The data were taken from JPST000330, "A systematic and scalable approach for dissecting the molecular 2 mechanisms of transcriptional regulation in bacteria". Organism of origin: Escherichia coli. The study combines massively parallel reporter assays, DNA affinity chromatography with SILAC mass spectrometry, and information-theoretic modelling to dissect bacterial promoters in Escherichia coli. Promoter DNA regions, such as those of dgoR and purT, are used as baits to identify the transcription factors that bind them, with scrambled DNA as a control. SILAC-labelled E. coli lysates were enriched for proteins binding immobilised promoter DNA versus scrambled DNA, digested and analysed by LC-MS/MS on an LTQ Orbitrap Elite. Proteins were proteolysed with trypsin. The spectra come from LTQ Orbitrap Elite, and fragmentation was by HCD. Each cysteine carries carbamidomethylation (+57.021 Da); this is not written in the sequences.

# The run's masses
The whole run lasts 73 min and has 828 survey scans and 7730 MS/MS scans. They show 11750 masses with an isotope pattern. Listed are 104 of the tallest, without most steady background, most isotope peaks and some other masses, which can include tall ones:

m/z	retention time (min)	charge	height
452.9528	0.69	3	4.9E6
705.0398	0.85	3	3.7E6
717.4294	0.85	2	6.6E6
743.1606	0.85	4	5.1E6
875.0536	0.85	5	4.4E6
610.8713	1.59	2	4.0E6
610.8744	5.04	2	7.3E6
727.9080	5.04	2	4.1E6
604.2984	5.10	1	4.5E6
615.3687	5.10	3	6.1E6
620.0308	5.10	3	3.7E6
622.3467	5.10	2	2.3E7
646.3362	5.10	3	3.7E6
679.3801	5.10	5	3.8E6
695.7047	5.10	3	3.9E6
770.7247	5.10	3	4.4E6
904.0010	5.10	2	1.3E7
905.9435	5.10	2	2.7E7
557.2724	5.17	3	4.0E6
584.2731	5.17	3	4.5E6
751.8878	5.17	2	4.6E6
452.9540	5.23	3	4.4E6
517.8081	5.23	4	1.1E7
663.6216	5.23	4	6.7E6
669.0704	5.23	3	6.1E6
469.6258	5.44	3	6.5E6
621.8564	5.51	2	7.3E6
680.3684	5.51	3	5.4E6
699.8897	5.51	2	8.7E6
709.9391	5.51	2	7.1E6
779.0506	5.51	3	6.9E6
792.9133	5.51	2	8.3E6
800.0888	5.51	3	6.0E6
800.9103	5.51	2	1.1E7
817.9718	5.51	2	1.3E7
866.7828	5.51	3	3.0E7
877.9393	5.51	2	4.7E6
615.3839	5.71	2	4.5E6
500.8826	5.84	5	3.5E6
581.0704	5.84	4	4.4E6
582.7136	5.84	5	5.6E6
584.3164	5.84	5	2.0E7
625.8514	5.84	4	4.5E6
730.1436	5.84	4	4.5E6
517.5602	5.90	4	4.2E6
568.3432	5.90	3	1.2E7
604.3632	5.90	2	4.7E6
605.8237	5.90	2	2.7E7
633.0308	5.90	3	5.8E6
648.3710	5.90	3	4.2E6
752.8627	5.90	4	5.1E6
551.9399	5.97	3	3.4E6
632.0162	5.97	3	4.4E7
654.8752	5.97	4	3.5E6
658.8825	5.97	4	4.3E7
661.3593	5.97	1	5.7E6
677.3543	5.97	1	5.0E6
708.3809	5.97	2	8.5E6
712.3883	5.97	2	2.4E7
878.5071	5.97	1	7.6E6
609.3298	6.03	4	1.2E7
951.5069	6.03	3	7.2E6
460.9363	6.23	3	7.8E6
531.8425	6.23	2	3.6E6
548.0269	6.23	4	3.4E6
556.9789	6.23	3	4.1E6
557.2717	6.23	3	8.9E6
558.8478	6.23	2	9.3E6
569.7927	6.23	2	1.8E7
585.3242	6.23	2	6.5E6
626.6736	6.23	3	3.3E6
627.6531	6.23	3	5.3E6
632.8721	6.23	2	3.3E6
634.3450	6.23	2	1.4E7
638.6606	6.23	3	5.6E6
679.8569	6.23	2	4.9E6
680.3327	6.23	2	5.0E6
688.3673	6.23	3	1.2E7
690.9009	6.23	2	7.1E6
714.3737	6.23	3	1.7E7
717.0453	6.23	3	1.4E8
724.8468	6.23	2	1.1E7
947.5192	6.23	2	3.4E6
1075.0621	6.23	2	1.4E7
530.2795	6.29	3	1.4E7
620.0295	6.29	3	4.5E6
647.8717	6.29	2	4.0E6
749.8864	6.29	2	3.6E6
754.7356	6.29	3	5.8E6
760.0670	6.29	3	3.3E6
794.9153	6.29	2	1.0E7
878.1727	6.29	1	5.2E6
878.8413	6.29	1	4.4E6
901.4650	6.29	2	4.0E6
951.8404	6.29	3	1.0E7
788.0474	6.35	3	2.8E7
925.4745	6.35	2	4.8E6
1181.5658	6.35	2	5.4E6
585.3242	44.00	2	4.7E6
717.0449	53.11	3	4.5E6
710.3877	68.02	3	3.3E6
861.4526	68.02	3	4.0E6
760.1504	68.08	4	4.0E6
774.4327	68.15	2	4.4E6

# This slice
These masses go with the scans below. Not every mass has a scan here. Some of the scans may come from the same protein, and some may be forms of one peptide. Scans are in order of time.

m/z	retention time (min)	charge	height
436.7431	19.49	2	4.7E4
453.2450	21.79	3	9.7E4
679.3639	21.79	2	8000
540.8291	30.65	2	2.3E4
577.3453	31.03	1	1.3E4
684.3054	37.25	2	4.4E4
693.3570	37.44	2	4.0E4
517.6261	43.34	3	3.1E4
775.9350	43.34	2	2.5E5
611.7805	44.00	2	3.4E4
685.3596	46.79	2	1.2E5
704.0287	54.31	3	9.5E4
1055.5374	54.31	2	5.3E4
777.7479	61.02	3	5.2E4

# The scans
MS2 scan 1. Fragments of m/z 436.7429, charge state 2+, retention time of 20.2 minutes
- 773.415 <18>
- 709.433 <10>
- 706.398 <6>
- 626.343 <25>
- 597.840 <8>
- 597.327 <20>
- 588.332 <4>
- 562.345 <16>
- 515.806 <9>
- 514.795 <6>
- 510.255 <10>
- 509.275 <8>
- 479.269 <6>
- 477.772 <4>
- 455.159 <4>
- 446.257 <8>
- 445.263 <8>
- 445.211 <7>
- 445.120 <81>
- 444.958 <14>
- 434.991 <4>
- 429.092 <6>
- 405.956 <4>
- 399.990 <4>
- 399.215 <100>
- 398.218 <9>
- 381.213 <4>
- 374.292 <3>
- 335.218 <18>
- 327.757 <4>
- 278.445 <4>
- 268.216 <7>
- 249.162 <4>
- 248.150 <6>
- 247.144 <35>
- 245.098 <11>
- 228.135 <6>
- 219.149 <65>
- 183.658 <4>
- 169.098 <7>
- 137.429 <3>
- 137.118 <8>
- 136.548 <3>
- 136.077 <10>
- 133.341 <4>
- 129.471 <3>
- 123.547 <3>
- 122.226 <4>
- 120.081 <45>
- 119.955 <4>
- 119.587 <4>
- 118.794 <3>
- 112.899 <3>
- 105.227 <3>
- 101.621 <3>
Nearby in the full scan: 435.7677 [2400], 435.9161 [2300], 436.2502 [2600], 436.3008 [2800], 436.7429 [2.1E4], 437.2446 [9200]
Explained peaks:
120.081 imm(F)
137.118 y1-H2O
219.149 a2
228.135 int VQ
245.098 int PM[+15.9949]
247.144 b2
335.218 y3-CH4SO
399.215 y3
510.255 y4-NH3
562.345 y5-CH4SO
626.343 y5
773.415 y6
Top hit: VFVQPM[+15.9949]K[+8.0142] (confidence 85%); else something else (confidence 15%)

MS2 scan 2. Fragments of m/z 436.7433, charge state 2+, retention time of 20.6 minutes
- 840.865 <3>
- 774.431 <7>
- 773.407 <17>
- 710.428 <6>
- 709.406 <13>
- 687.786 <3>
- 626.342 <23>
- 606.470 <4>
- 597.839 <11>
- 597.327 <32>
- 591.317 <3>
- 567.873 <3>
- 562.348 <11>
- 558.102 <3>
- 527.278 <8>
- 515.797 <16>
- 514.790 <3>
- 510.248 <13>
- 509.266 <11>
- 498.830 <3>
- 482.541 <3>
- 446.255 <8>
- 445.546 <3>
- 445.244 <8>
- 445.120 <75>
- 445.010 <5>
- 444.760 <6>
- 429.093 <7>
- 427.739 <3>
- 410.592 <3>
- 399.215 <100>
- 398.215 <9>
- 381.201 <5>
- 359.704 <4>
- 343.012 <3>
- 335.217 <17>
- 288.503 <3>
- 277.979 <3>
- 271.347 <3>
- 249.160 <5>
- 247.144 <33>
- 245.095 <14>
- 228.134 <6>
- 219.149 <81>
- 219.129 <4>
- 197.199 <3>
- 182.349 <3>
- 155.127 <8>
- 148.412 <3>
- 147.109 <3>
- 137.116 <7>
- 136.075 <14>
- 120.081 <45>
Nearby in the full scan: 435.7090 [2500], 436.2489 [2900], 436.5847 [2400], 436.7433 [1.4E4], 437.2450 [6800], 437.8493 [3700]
The same precursor as scan 1 and at about the same time. Recurring here: that scan's b2, y3, y5 and y6.
Explained peaks:
120.081 imm(F)
137.116 y1-H2O
155.127 y1
219.149 a2
228.134 int VQ
245.095 int PM[+15.9949]
247.144 b2
335.217 y3-CH4SO
399.215 y3
427.739 p-H2O 2+
509.266 y4-H2O
510.248 y4-NH3
527.278 y4
626.342 y5
773.407 y6
Top hit: VFVQPM[+15.9949]K[+8.0142] (confidence 99%)

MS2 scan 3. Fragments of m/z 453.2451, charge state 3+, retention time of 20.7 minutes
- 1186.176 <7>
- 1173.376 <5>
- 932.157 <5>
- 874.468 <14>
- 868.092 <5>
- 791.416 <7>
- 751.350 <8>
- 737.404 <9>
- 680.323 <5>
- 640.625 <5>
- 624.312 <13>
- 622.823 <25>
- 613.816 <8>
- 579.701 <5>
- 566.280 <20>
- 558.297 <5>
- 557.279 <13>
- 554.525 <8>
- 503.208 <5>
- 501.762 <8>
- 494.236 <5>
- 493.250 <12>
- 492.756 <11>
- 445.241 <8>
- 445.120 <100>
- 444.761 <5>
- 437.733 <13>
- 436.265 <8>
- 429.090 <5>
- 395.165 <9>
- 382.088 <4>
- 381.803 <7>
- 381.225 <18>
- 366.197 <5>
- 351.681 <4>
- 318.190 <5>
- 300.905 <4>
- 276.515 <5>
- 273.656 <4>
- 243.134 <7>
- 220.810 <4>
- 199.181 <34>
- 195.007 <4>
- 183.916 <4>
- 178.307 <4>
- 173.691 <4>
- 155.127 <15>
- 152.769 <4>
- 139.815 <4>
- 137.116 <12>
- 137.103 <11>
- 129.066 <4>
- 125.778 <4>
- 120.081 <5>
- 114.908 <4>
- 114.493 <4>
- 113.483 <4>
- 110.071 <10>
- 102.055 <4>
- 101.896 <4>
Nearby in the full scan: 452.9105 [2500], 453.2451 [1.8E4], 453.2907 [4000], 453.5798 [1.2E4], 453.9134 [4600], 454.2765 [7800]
Explained peaks:
102.055 imm(E)
110.071 imm(H)
137.116 y1-H2O
155.127 y1
199.181 a2
381.225 y3
437.733 y7 2+
492.756 y8-H2O 2+
493.250 y8-NH3 2+
494.236 int HINE
501.762 y8 2+
557.279 y9-H2O 2+
566.280 y9 2+
613.816 y10-H2O 2+
622.823 y10 2+
624.312 y5
737.404 y6
874.468 y7
Top hit: IIEQHINEPEK[+8.0142] (confidence 99%)

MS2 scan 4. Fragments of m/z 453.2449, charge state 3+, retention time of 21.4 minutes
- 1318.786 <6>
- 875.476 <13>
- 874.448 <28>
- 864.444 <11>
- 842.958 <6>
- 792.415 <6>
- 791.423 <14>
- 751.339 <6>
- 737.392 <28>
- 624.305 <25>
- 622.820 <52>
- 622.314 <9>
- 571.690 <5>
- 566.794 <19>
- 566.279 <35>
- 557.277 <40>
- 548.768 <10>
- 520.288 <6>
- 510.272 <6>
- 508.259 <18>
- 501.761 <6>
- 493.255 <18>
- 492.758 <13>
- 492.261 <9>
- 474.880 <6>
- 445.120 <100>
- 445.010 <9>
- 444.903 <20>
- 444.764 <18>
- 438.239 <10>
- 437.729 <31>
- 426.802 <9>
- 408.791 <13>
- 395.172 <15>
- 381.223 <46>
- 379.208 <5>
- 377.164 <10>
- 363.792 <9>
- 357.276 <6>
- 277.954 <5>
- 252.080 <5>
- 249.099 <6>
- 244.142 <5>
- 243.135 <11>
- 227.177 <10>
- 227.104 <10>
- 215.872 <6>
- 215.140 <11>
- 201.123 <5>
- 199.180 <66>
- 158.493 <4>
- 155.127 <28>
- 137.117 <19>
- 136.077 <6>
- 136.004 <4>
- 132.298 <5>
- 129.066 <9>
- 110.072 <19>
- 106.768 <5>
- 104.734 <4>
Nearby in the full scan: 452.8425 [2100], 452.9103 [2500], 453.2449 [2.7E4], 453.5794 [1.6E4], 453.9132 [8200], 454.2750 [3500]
Same precursor as scan 3. Recurring here: scan 3's y3, y5, y6, y7, y7 2+, y8 2+, y9 2+ and y10 2+.
Explained peaks:
110.072 imm(H)
137.117 y1-H2O
155.127 y1
199.180 a2
215.140 int IE-CO
227.104 int EP
227.177 b2
243.135 int IE
379.208 int QHI
381.223 y3
437.729 y7 2+
492.261 y4-H2O
492.758 y8-H2O 2+
493.255 int QHIN
501.761 y8 2+
510.272 y4
557.277 y9-H2O 2+
566.279 y9 2+
622.820 y10 2+
624.305 y5
737.392 y6
874.448 y7
Top hit: IIEQHINEPEK[+8.0142] (confidence 99%)

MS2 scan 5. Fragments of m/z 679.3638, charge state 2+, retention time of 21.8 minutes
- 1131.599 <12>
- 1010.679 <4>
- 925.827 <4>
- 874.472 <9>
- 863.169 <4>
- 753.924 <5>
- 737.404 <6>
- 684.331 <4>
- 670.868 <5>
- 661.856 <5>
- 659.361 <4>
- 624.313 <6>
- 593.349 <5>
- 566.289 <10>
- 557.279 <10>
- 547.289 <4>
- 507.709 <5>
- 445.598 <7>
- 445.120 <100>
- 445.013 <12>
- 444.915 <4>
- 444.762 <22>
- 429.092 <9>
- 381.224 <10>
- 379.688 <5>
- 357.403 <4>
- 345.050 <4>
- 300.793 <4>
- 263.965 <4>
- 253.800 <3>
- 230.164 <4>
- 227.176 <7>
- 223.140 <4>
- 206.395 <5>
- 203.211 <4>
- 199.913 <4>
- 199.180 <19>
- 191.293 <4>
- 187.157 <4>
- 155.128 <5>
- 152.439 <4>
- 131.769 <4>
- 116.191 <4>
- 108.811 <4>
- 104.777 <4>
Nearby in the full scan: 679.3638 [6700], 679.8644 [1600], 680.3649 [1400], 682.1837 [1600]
Same neutral mass as scan 4, in a different charge state and at about the same time. Shared peaks include scan 4's b2, y1, y3, y5, y6 and y9 2+.
Explained peaks:
155.128 y1
199.180 a2
227.176 b2
381.224 y3
557.279 y9-H2O 2+
566.289 y9 2+
624.313 y5
737.404 y6
874.472 y7
Top hit: IIEQHINEPEK[+8.0142] (confidence 99%)

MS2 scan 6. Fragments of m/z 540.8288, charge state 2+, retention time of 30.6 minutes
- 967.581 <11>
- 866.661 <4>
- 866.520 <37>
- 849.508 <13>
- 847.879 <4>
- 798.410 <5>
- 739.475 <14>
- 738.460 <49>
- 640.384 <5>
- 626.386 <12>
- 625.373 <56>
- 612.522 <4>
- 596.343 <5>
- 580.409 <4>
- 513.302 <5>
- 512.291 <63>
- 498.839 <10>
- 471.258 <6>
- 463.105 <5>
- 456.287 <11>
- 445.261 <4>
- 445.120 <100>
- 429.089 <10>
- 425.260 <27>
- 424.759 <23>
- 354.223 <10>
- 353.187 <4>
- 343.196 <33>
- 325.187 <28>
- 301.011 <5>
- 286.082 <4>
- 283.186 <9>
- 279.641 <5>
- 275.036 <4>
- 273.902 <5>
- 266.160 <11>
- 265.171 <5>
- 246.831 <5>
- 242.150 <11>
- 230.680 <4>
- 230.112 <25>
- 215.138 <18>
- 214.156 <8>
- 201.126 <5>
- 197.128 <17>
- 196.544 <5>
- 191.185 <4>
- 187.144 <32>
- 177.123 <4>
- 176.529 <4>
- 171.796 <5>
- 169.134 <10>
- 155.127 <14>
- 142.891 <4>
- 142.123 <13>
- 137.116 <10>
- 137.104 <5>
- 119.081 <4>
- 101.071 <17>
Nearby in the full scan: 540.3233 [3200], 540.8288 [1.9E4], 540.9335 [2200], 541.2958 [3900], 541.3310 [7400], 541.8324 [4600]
Explained peaks:
101.071 imm(Q)
137.116 y1-H2O
155.127 y1
187.144 a2
197.128 b2-H2O
201.126 int IS
214.156 int QL-CO
215.138 b2
230.112 int TQ
242.150 int QL
266.160 y2-NH3
283.186 y2
325.187 b3-H2O
343.196 b3
354.223 y3
424.759 y8-H2O 2+
425.260 y4
456.287 b4
512.291 y5
625.373 y6
738.460 y7
866.520 y8
Top hit: LTQLISAAQK[+8.0142] (confidence 99%)

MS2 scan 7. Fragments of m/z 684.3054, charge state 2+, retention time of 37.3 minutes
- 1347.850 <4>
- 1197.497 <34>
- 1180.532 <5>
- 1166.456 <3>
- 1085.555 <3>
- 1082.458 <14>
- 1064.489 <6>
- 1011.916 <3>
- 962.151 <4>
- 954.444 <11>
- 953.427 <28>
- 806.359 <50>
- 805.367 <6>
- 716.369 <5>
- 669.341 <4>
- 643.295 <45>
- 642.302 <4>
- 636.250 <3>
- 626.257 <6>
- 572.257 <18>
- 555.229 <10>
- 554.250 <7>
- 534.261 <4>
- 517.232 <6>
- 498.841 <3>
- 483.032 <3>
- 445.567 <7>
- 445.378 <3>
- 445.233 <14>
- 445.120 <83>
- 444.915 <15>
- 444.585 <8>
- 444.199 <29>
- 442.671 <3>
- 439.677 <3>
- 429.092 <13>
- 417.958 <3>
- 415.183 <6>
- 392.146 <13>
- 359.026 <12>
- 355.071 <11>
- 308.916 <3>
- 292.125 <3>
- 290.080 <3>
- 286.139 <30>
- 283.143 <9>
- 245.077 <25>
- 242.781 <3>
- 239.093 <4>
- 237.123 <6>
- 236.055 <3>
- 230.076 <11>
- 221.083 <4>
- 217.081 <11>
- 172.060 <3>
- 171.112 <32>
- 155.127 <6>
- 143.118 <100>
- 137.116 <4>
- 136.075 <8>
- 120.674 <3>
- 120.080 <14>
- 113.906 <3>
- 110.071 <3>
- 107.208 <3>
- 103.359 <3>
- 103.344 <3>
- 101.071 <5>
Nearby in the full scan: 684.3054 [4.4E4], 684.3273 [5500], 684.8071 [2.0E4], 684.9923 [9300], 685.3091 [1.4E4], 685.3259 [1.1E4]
Explained peaks:
101.071 imm(Q)
120.080 imm(F)
136.075 imm(Y)
137.116 y1-H2O
143.118 a2
155.127 y1
171.112 b2
217.081 int DE-CO
245.077 int DE
286.139 b3
290.080 int CE
392.146 int DEF
415.183 b4
444.199 y3
554.250 y4-H2O
555.229 y4-NH3
572.257 y4
643.295 y5
806.359 y6
953.427 y7
1082.458 y8
1197.497 y9
Top hit: GIDEFYAQCEK[+8.0142] (confidence 99%)

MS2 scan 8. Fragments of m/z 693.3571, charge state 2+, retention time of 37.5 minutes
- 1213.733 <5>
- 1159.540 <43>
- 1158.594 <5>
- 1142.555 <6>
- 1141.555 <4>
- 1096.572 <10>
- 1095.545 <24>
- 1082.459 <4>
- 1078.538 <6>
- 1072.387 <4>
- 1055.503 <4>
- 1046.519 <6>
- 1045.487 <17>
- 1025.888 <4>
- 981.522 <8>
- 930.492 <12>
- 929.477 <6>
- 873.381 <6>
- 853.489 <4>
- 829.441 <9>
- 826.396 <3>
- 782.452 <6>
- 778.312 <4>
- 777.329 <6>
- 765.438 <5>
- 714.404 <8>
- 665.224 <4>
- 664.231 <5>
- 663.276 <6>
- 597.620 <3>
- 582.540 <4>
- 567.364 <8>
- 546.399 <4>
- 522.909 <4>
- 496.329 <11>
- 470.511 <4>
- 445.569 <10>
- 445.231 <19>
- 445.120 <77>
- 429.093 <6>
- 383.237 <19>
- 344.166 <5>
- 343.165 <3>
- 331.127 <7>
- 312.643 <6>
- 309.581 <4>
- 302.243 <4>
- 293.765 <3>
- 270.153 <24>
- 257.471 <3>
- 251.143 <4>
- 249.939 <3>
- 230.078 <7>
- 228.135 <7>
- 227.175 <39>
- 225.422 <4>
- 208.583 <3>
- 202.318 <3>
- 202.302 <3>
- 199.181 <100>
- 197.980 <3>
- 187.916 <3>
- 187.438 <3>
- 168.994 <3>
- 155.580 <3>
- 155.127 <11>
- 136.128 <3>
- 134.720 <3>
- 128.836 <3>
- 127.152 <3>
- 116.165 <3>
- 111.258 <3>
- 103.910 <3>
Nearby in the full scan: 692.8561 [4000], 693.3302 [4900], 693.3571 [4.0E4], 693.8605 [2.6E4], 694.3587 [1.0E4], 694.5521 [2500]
Explained peaks:
155.127 y1
199.181 a2
227.175 b2
228.135 int LN
230.078 int ND
270.153 y2
331.127 int NDT
383.237 y3
496.329 y4
567.364 y5
714.404 y6
826.396 b8-CH4SO
873.381 b8-NH3
1045.487 y9
1095.545 y10-CH4SO
1159.540 y10
Top hit: LLNDTDM[+15.9949]AIIDK[+8.0142] (confidence 99%)

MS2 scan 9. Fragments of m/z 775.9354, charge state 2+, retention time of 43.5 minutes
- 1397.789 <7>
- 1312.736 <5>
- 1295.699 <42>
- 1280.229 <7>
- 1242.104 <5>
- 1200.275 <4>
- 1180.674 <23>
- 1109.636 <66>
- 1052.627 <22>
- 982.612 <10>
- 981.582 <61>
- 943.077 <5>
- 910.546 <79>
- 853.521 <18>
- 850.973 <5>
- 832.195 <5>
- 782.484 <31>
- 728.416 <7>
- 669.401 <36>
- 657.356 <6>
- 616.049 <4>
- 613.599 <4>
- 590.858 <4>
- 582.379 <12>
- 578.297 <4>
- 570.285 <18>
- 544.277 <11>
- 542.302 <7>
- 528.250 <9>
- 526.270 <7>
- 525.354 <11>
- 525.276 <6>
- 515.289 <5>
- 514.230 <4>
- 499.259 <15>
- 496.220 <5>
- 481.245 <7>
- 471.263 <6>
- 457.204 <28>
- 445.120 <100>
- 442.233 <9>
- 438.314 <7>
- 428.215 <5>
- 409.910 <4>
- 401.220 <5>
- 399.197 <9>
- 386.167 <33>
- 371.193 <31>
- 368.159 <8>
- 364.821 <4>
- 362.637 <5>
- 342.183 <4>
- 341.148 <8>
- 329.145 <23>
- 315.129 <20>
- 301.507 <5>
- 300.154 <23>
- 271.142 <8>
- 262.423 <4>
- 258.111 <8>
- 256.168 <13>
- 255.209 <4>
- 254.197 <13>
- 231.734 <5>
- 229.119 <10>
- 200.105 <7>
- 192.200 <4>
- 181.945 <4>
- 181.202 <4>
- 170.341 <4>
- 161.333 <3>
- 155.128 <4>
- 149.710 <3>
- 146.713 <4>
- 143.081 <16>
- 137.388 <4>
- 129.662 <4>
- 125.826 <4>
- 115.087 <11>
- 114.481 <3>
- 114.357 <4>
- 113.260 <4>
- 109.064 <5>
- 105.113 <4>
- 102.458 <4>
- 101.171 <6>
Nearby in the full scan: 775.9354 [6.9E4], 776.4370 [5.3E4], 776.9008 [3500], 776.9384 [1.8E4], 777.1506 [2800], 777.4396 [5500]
Explained peaks:
115.087 a2
143.081 b2
155.128 y1
200.105 int AGA
229.119 int ID
254.197 y2
256.168 b3
271.142 int AGAA
300.154 int AID
315.129 int DAGA
371.193 b4
438.314 y4
442.233 b5
481.245 b6-H2O
499.259 b6
525.354 y5
570.285 b7
582.379 y6
669.401 y7
782.484 y8
853.521 y9
910.546 y10
981.582 y11
1052.627 y12
1109.636 y13
1180.674 y14
1295.699 y15
Top hit: AAIDAGAAGAISGSAIVK[+8.0142] (confidence 99%)

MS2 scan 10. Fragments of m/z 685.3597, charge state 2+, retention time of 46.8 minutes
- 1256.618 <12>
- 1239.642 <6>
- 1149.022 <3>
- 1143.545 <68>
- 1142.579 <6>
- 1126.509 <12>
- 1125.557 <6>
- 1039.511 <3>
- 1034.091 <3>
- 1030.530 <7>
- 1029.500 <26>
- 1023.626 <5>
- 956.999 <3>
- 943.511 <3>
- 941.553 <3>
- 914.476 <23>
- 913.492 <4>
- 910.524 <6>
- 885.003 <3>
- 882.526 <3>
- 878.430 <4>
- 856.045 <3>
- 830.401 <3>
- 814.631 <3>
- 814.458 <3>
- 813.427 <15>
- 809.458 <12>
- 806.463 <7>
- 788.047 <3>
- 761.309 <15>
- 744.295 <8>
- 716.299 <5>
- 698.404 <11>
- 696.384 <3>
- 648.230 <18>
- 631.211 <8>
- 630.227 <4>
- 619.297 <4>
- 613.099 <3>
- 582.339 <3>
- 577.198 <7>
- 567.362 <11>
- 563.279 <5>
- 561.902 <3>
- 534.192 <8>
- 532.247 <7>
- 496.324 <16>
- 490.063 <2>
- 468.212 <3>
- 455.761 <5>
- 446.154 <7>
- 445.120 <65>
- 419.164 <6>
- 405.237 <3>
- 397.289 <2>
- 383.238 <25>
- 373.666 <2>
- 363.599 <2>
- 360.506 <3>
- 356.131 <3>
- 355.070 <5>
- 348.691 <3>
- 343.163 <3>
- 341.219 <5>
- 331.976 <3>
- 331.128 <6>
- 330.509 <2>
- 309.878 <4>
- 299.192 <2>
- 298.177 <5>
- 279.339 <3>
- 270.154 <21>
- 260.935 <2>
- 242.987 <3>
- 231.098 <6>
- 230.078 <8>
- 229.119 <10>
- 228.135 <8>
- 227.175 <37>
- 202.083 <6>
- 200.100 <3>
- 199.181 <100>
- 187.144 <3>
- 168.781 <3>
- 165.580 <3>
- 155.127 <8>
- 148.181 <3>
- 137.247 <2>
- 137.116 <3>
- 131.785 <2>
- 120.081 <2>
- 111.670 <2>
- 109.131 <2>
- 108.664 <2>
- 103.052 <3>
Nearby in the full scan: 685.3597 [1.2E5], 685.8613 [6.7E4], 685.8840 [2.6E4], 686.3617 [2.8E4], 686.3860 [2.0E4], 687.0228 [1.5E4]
Compared with scan 8, this peptide measures about 15.99 Da lighter. The peaks in common include scan 8's b2, y1, y2, y3, y4 and y5. Shifted by that mass: scan 8's y6 to 698.404, y9 to 1029.500, y10 to 1143.545.
Explained peaks:
137.116 y1-H2O
155.127 y1
199.181 a2
202.083 int ND-CO
227.175 b2
228.135 int LN
229.119 int ID
230.078 int ND
270.154 y2
341.219 b3
343.163 int LND
383.238 y3
446.154 int NDTD
496.324 y4
567.362 y5
698.404 y6
813.427 y7
914.476 y8
1029.500 y9
1126.509 y10-NH3
1143.545 y10
1256.618 y11
Top hit: LLNDTDMAIIDK[+8.0142] (confidence 99%)

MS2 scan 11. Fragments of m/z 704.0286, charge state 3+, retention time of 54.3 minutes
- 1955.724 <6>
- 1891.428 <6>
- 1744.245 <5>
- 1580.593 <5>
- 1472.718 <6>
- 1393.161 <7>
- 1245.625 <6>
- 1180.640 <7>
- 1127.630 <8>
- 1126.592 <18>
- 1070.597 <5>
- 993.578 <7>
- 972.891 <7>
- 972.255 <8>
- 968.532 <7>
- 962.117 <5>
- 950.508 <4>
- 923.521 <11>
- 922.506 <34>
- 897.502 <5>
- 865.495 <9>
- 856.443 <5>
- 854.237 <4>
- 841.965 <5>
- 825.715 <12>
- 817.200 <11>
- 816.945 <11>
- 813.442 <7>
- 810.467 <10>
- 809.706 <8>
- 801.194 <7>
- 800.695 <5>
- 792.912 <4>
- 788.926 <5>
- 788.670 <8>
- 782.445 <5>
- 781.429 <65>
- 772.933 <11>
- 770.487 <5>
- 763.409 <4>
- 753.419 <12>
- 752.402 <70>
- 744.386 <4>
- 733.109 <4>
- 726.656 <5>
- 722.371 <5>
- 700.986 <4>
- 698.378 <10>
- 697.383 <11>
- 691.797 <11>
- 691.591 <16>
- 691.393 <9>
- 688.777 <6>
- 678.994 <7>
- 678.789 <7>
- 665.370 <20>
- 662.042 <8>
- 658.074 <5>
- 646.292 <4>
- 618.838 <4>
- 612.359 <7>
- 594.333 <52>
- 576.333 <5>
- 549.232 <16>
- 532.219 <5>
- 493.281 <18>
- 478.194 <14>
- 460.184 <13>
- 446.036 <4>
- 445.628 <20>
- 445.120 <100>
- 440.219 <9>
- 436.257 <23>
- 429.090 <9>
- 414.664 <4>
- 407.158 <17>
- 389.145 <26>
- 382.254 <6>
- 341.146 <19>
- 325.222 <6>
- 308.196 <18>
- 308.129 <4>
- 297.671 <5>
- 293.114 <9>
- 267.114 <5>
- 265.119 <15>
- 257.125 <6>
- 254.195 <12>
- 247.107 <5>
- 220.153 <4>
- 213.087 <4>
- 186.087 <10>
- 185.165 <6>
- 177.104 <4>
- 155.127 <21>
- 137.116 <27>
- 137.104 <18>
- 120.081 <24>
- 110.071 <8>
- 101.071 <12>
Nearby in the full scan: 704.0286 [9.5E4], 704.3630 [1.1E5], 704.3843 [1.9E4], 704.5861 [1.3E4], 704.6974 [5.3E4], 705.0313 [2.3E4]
Explained peaks:
101.071 imm(Q)
120.081 imm(F)
137.116 y1-H2O
155.127 y1
254.195 y2
257.125 int NAA
265.119 a2
293.114 b2
297.671 y5 2+
308.196 int PPL
341.146 int PDQ
382.254 y3
389.145 b3-H2O
407.158 b3
436.257 int PPLQ
460.184 b4-H2O
478.194 b4
549.232 b5
594.333 y5
665.370 y6
752.402 y7
781.429 y15 2+
816.945 y16 2+
865.495 y8
922.506 y9
1126.592 y11
Top hit: EYNAAPPLQGFGISAPDQVK[+8.0142] (confidence 99%)

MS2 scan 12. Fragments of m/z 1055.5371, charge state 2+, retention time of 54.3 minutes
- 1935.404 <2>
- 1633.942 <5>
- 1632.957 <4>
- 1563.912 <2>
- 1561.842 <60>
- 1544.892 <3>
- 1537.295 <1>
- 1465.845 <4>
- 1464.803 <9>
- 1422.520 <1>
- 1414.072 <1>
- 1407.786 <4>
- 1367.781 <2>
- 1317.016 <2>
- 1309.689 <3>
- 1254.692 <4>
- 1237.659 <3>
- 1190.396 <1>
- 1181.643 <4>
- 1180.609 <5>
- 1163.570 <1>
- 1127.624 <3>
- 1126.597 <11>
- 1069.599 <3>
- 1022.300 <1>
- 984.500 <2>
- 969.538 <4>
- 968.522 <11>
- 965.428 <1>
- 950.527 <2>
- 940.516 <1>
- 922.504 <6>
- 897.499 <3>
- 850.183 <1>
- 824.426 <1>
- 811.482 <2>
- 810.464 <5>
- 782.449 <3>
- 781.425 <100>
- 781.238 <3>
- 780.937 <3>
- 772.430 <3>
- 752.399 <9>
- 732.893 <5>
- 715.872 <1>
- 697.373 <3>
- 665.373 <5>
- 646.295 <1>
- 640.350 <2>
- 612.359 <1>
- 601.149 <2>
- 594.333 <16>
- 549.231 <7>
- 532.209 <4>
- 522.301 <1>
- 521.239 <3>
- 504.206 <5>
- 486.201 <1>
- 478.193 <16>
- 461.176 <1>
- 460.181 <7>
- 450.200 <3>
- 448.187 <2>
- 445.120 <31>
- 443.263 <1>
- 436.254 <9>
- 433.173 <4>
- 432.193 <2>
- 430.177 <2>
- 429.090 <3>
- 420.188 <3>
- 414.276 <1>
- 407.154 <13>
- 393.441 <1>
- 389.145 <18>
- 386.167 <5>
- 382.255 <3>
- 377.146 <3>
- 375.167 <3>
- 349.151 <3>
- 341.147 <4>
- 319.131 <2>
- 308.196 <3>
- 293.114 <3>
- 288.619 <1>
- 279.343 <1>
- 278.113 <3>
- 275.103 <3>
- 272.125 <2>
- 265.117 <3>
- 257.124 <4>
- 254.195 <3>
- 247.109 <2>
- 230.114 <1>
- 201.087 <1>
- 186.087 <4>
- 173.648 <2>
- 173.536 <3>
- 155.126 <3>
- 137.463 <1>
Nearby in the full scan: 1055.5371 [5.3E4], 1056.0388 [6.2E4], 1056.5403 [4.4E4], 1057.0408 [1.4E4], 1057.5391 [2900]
The same neutral mass as scan 11, at another charge and at about the same time. Shared peaks include scan 11's y2, y3, y5, y6, y7, y9, y11 and y15 2+.
Explained peaks:
155.126 y1
186.087 int NA
254.195 y2
257.124 int NAA
265.117 a2
275.103 b2-H2O
278.113 int YN
293.114 b2
308.196 int PPL
341.147 int PDQ
349.151 int YNA
382.255 y3
389.145 b3-H2O
407.154 b3
420.188 int YNAA
436.254 int PPLQ
450.200 a4
460.181 b4-H2O
461.176 b4-NH3
478.193 b4
532.209 b5-NH3
549.231 b5
594.333 y5
646.295 b6
665.373 y6
732.893 y14 2+
752.399 y7
772.430 y15-H2O 2+
781.425 y15 2+
922.504 y9
1126.597 y11
1464.803 y14
1561.842 y15
Top hit: EYNAAPPLQGFGISAPDQVK[+8.0142] (confidence 99%)

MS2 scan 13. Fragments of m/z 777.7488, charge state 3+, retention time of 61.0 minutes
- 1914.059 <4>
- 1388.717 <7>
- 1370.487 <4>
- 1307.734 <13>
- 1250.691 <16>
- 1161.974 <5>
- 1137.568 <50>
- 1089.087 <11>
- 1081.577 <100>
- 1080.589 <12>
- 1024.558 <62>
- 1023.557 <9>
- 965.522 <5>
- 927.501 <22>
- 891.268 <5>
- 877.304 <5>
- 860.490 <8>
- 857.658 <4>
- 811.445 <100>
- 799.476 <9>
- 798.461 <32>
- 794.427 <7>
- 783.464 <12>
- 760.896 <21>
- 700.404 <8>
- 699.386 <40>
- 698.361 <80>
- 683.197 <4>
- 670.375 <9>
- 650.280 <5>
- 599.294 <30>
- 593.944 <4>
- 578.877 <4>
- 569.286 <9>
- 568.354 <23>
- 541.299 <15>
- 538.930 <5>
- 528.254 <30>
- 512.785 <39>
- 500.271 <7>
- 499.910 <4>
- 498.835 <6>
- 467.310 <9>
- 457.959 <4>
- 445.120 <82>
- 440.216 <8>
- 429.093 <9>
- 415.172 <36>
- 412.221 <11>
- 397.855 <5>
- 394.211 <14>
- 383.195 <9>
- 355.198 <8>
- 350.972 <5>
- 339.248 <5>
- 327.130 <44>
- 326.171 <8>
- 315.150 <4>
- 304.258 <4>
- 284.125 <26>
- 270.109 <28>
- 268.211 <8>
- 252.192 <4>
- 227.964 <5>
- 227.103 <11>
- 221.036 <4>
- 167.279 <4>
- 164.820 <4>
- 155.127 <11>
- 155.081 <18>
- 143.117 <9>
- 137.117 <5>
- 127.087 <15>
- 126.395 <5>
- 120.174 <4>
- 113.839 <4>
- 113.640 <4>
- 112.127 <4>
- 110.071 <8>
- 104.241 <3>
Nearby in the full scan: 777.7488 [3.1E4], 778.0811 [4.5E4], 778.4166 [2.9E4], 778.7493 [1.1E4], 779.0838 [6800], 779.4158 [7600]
Explained peaks:
110.071 imm(H)
127.087 int PG-CO
137.117 y1-H2O
155.081 int PG
155.127 y1
227.103 int PE
268.211 y2
270.109 int PGD
284.125 int GPE
326.171 int PEV
327.130 int PGDG
339.248 y3
383.195 int LPGD
415.172 b3
440.216 int PGDGI
467.310 y4
512.785 y9 2+
528.254 b4
541.299 y10 2+
568.354 y5
569.286 b11 2+
599.294 b5
698.361 b6
699.386 y6
760.896 y15 2+
794.427 b7-NH3
798.461 y7
811.445 b7
927.501 y8
965.522 b9
1024.558 y9
1081.577 y10
1137.568 b11
Top hit: NYHIAVLPGDGIGPEVMTQALK[+8.0142] (confidence 99%)

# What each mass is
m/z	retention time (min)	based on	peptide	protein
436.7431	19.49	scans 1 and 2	VFVQPM[+15.9949]K[+8.0142]	trpA
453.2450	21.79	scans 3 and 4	IIEQHINEPEK[+8.0142]	trpA
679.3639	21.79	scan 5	IIEQHINEPEK[+8.0142]	trpA
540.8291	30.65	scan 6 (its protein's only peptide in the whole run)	LTQLISAAQK[+8.0142]	pfkB (rests on one peptide)
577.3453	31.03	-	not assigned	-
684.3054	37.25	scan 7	GIDEFYAQCEK[+8.0142]	trpA
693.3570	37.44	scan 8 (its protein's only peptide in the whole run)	LLNDTDM[+15.9949]AIIDK[+8.0142]	prs (rests on one peptide)
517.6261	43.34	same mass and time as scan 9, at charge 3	AAIDAGAAGAISGSAIVK[+8.0142]	trpA
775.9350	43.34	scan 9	AAIDAGAAGAISGSAIVK[+8.0142]	trpA
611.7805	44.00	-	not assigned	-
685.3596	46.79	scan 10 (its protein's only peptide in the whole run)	LLNDTDMAIIDK[+8.0142]	prs (rests on one peptide)
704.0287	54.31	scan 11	EYNAAPPLQGFGISAPDQVK[+8.0142]	trpA
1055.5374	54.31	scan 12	EYNAAPPLQGFGISAPDQVK[+8.0142]	trpA
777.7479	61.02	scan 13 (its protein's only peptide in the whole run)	NYHIAVLPGDGIGPEVMTQALK[+8.0142]	leuB (rests on one peptide)

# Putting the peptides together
- Scans 1, 2, 3, 4, 5, 7, 9, 11 and 12: 5 peptides of Tryptophan synthase alpha chain (trpA, P0A877). These scans cover residues 110-120, 202-250 and 257-263 of its 268 residues.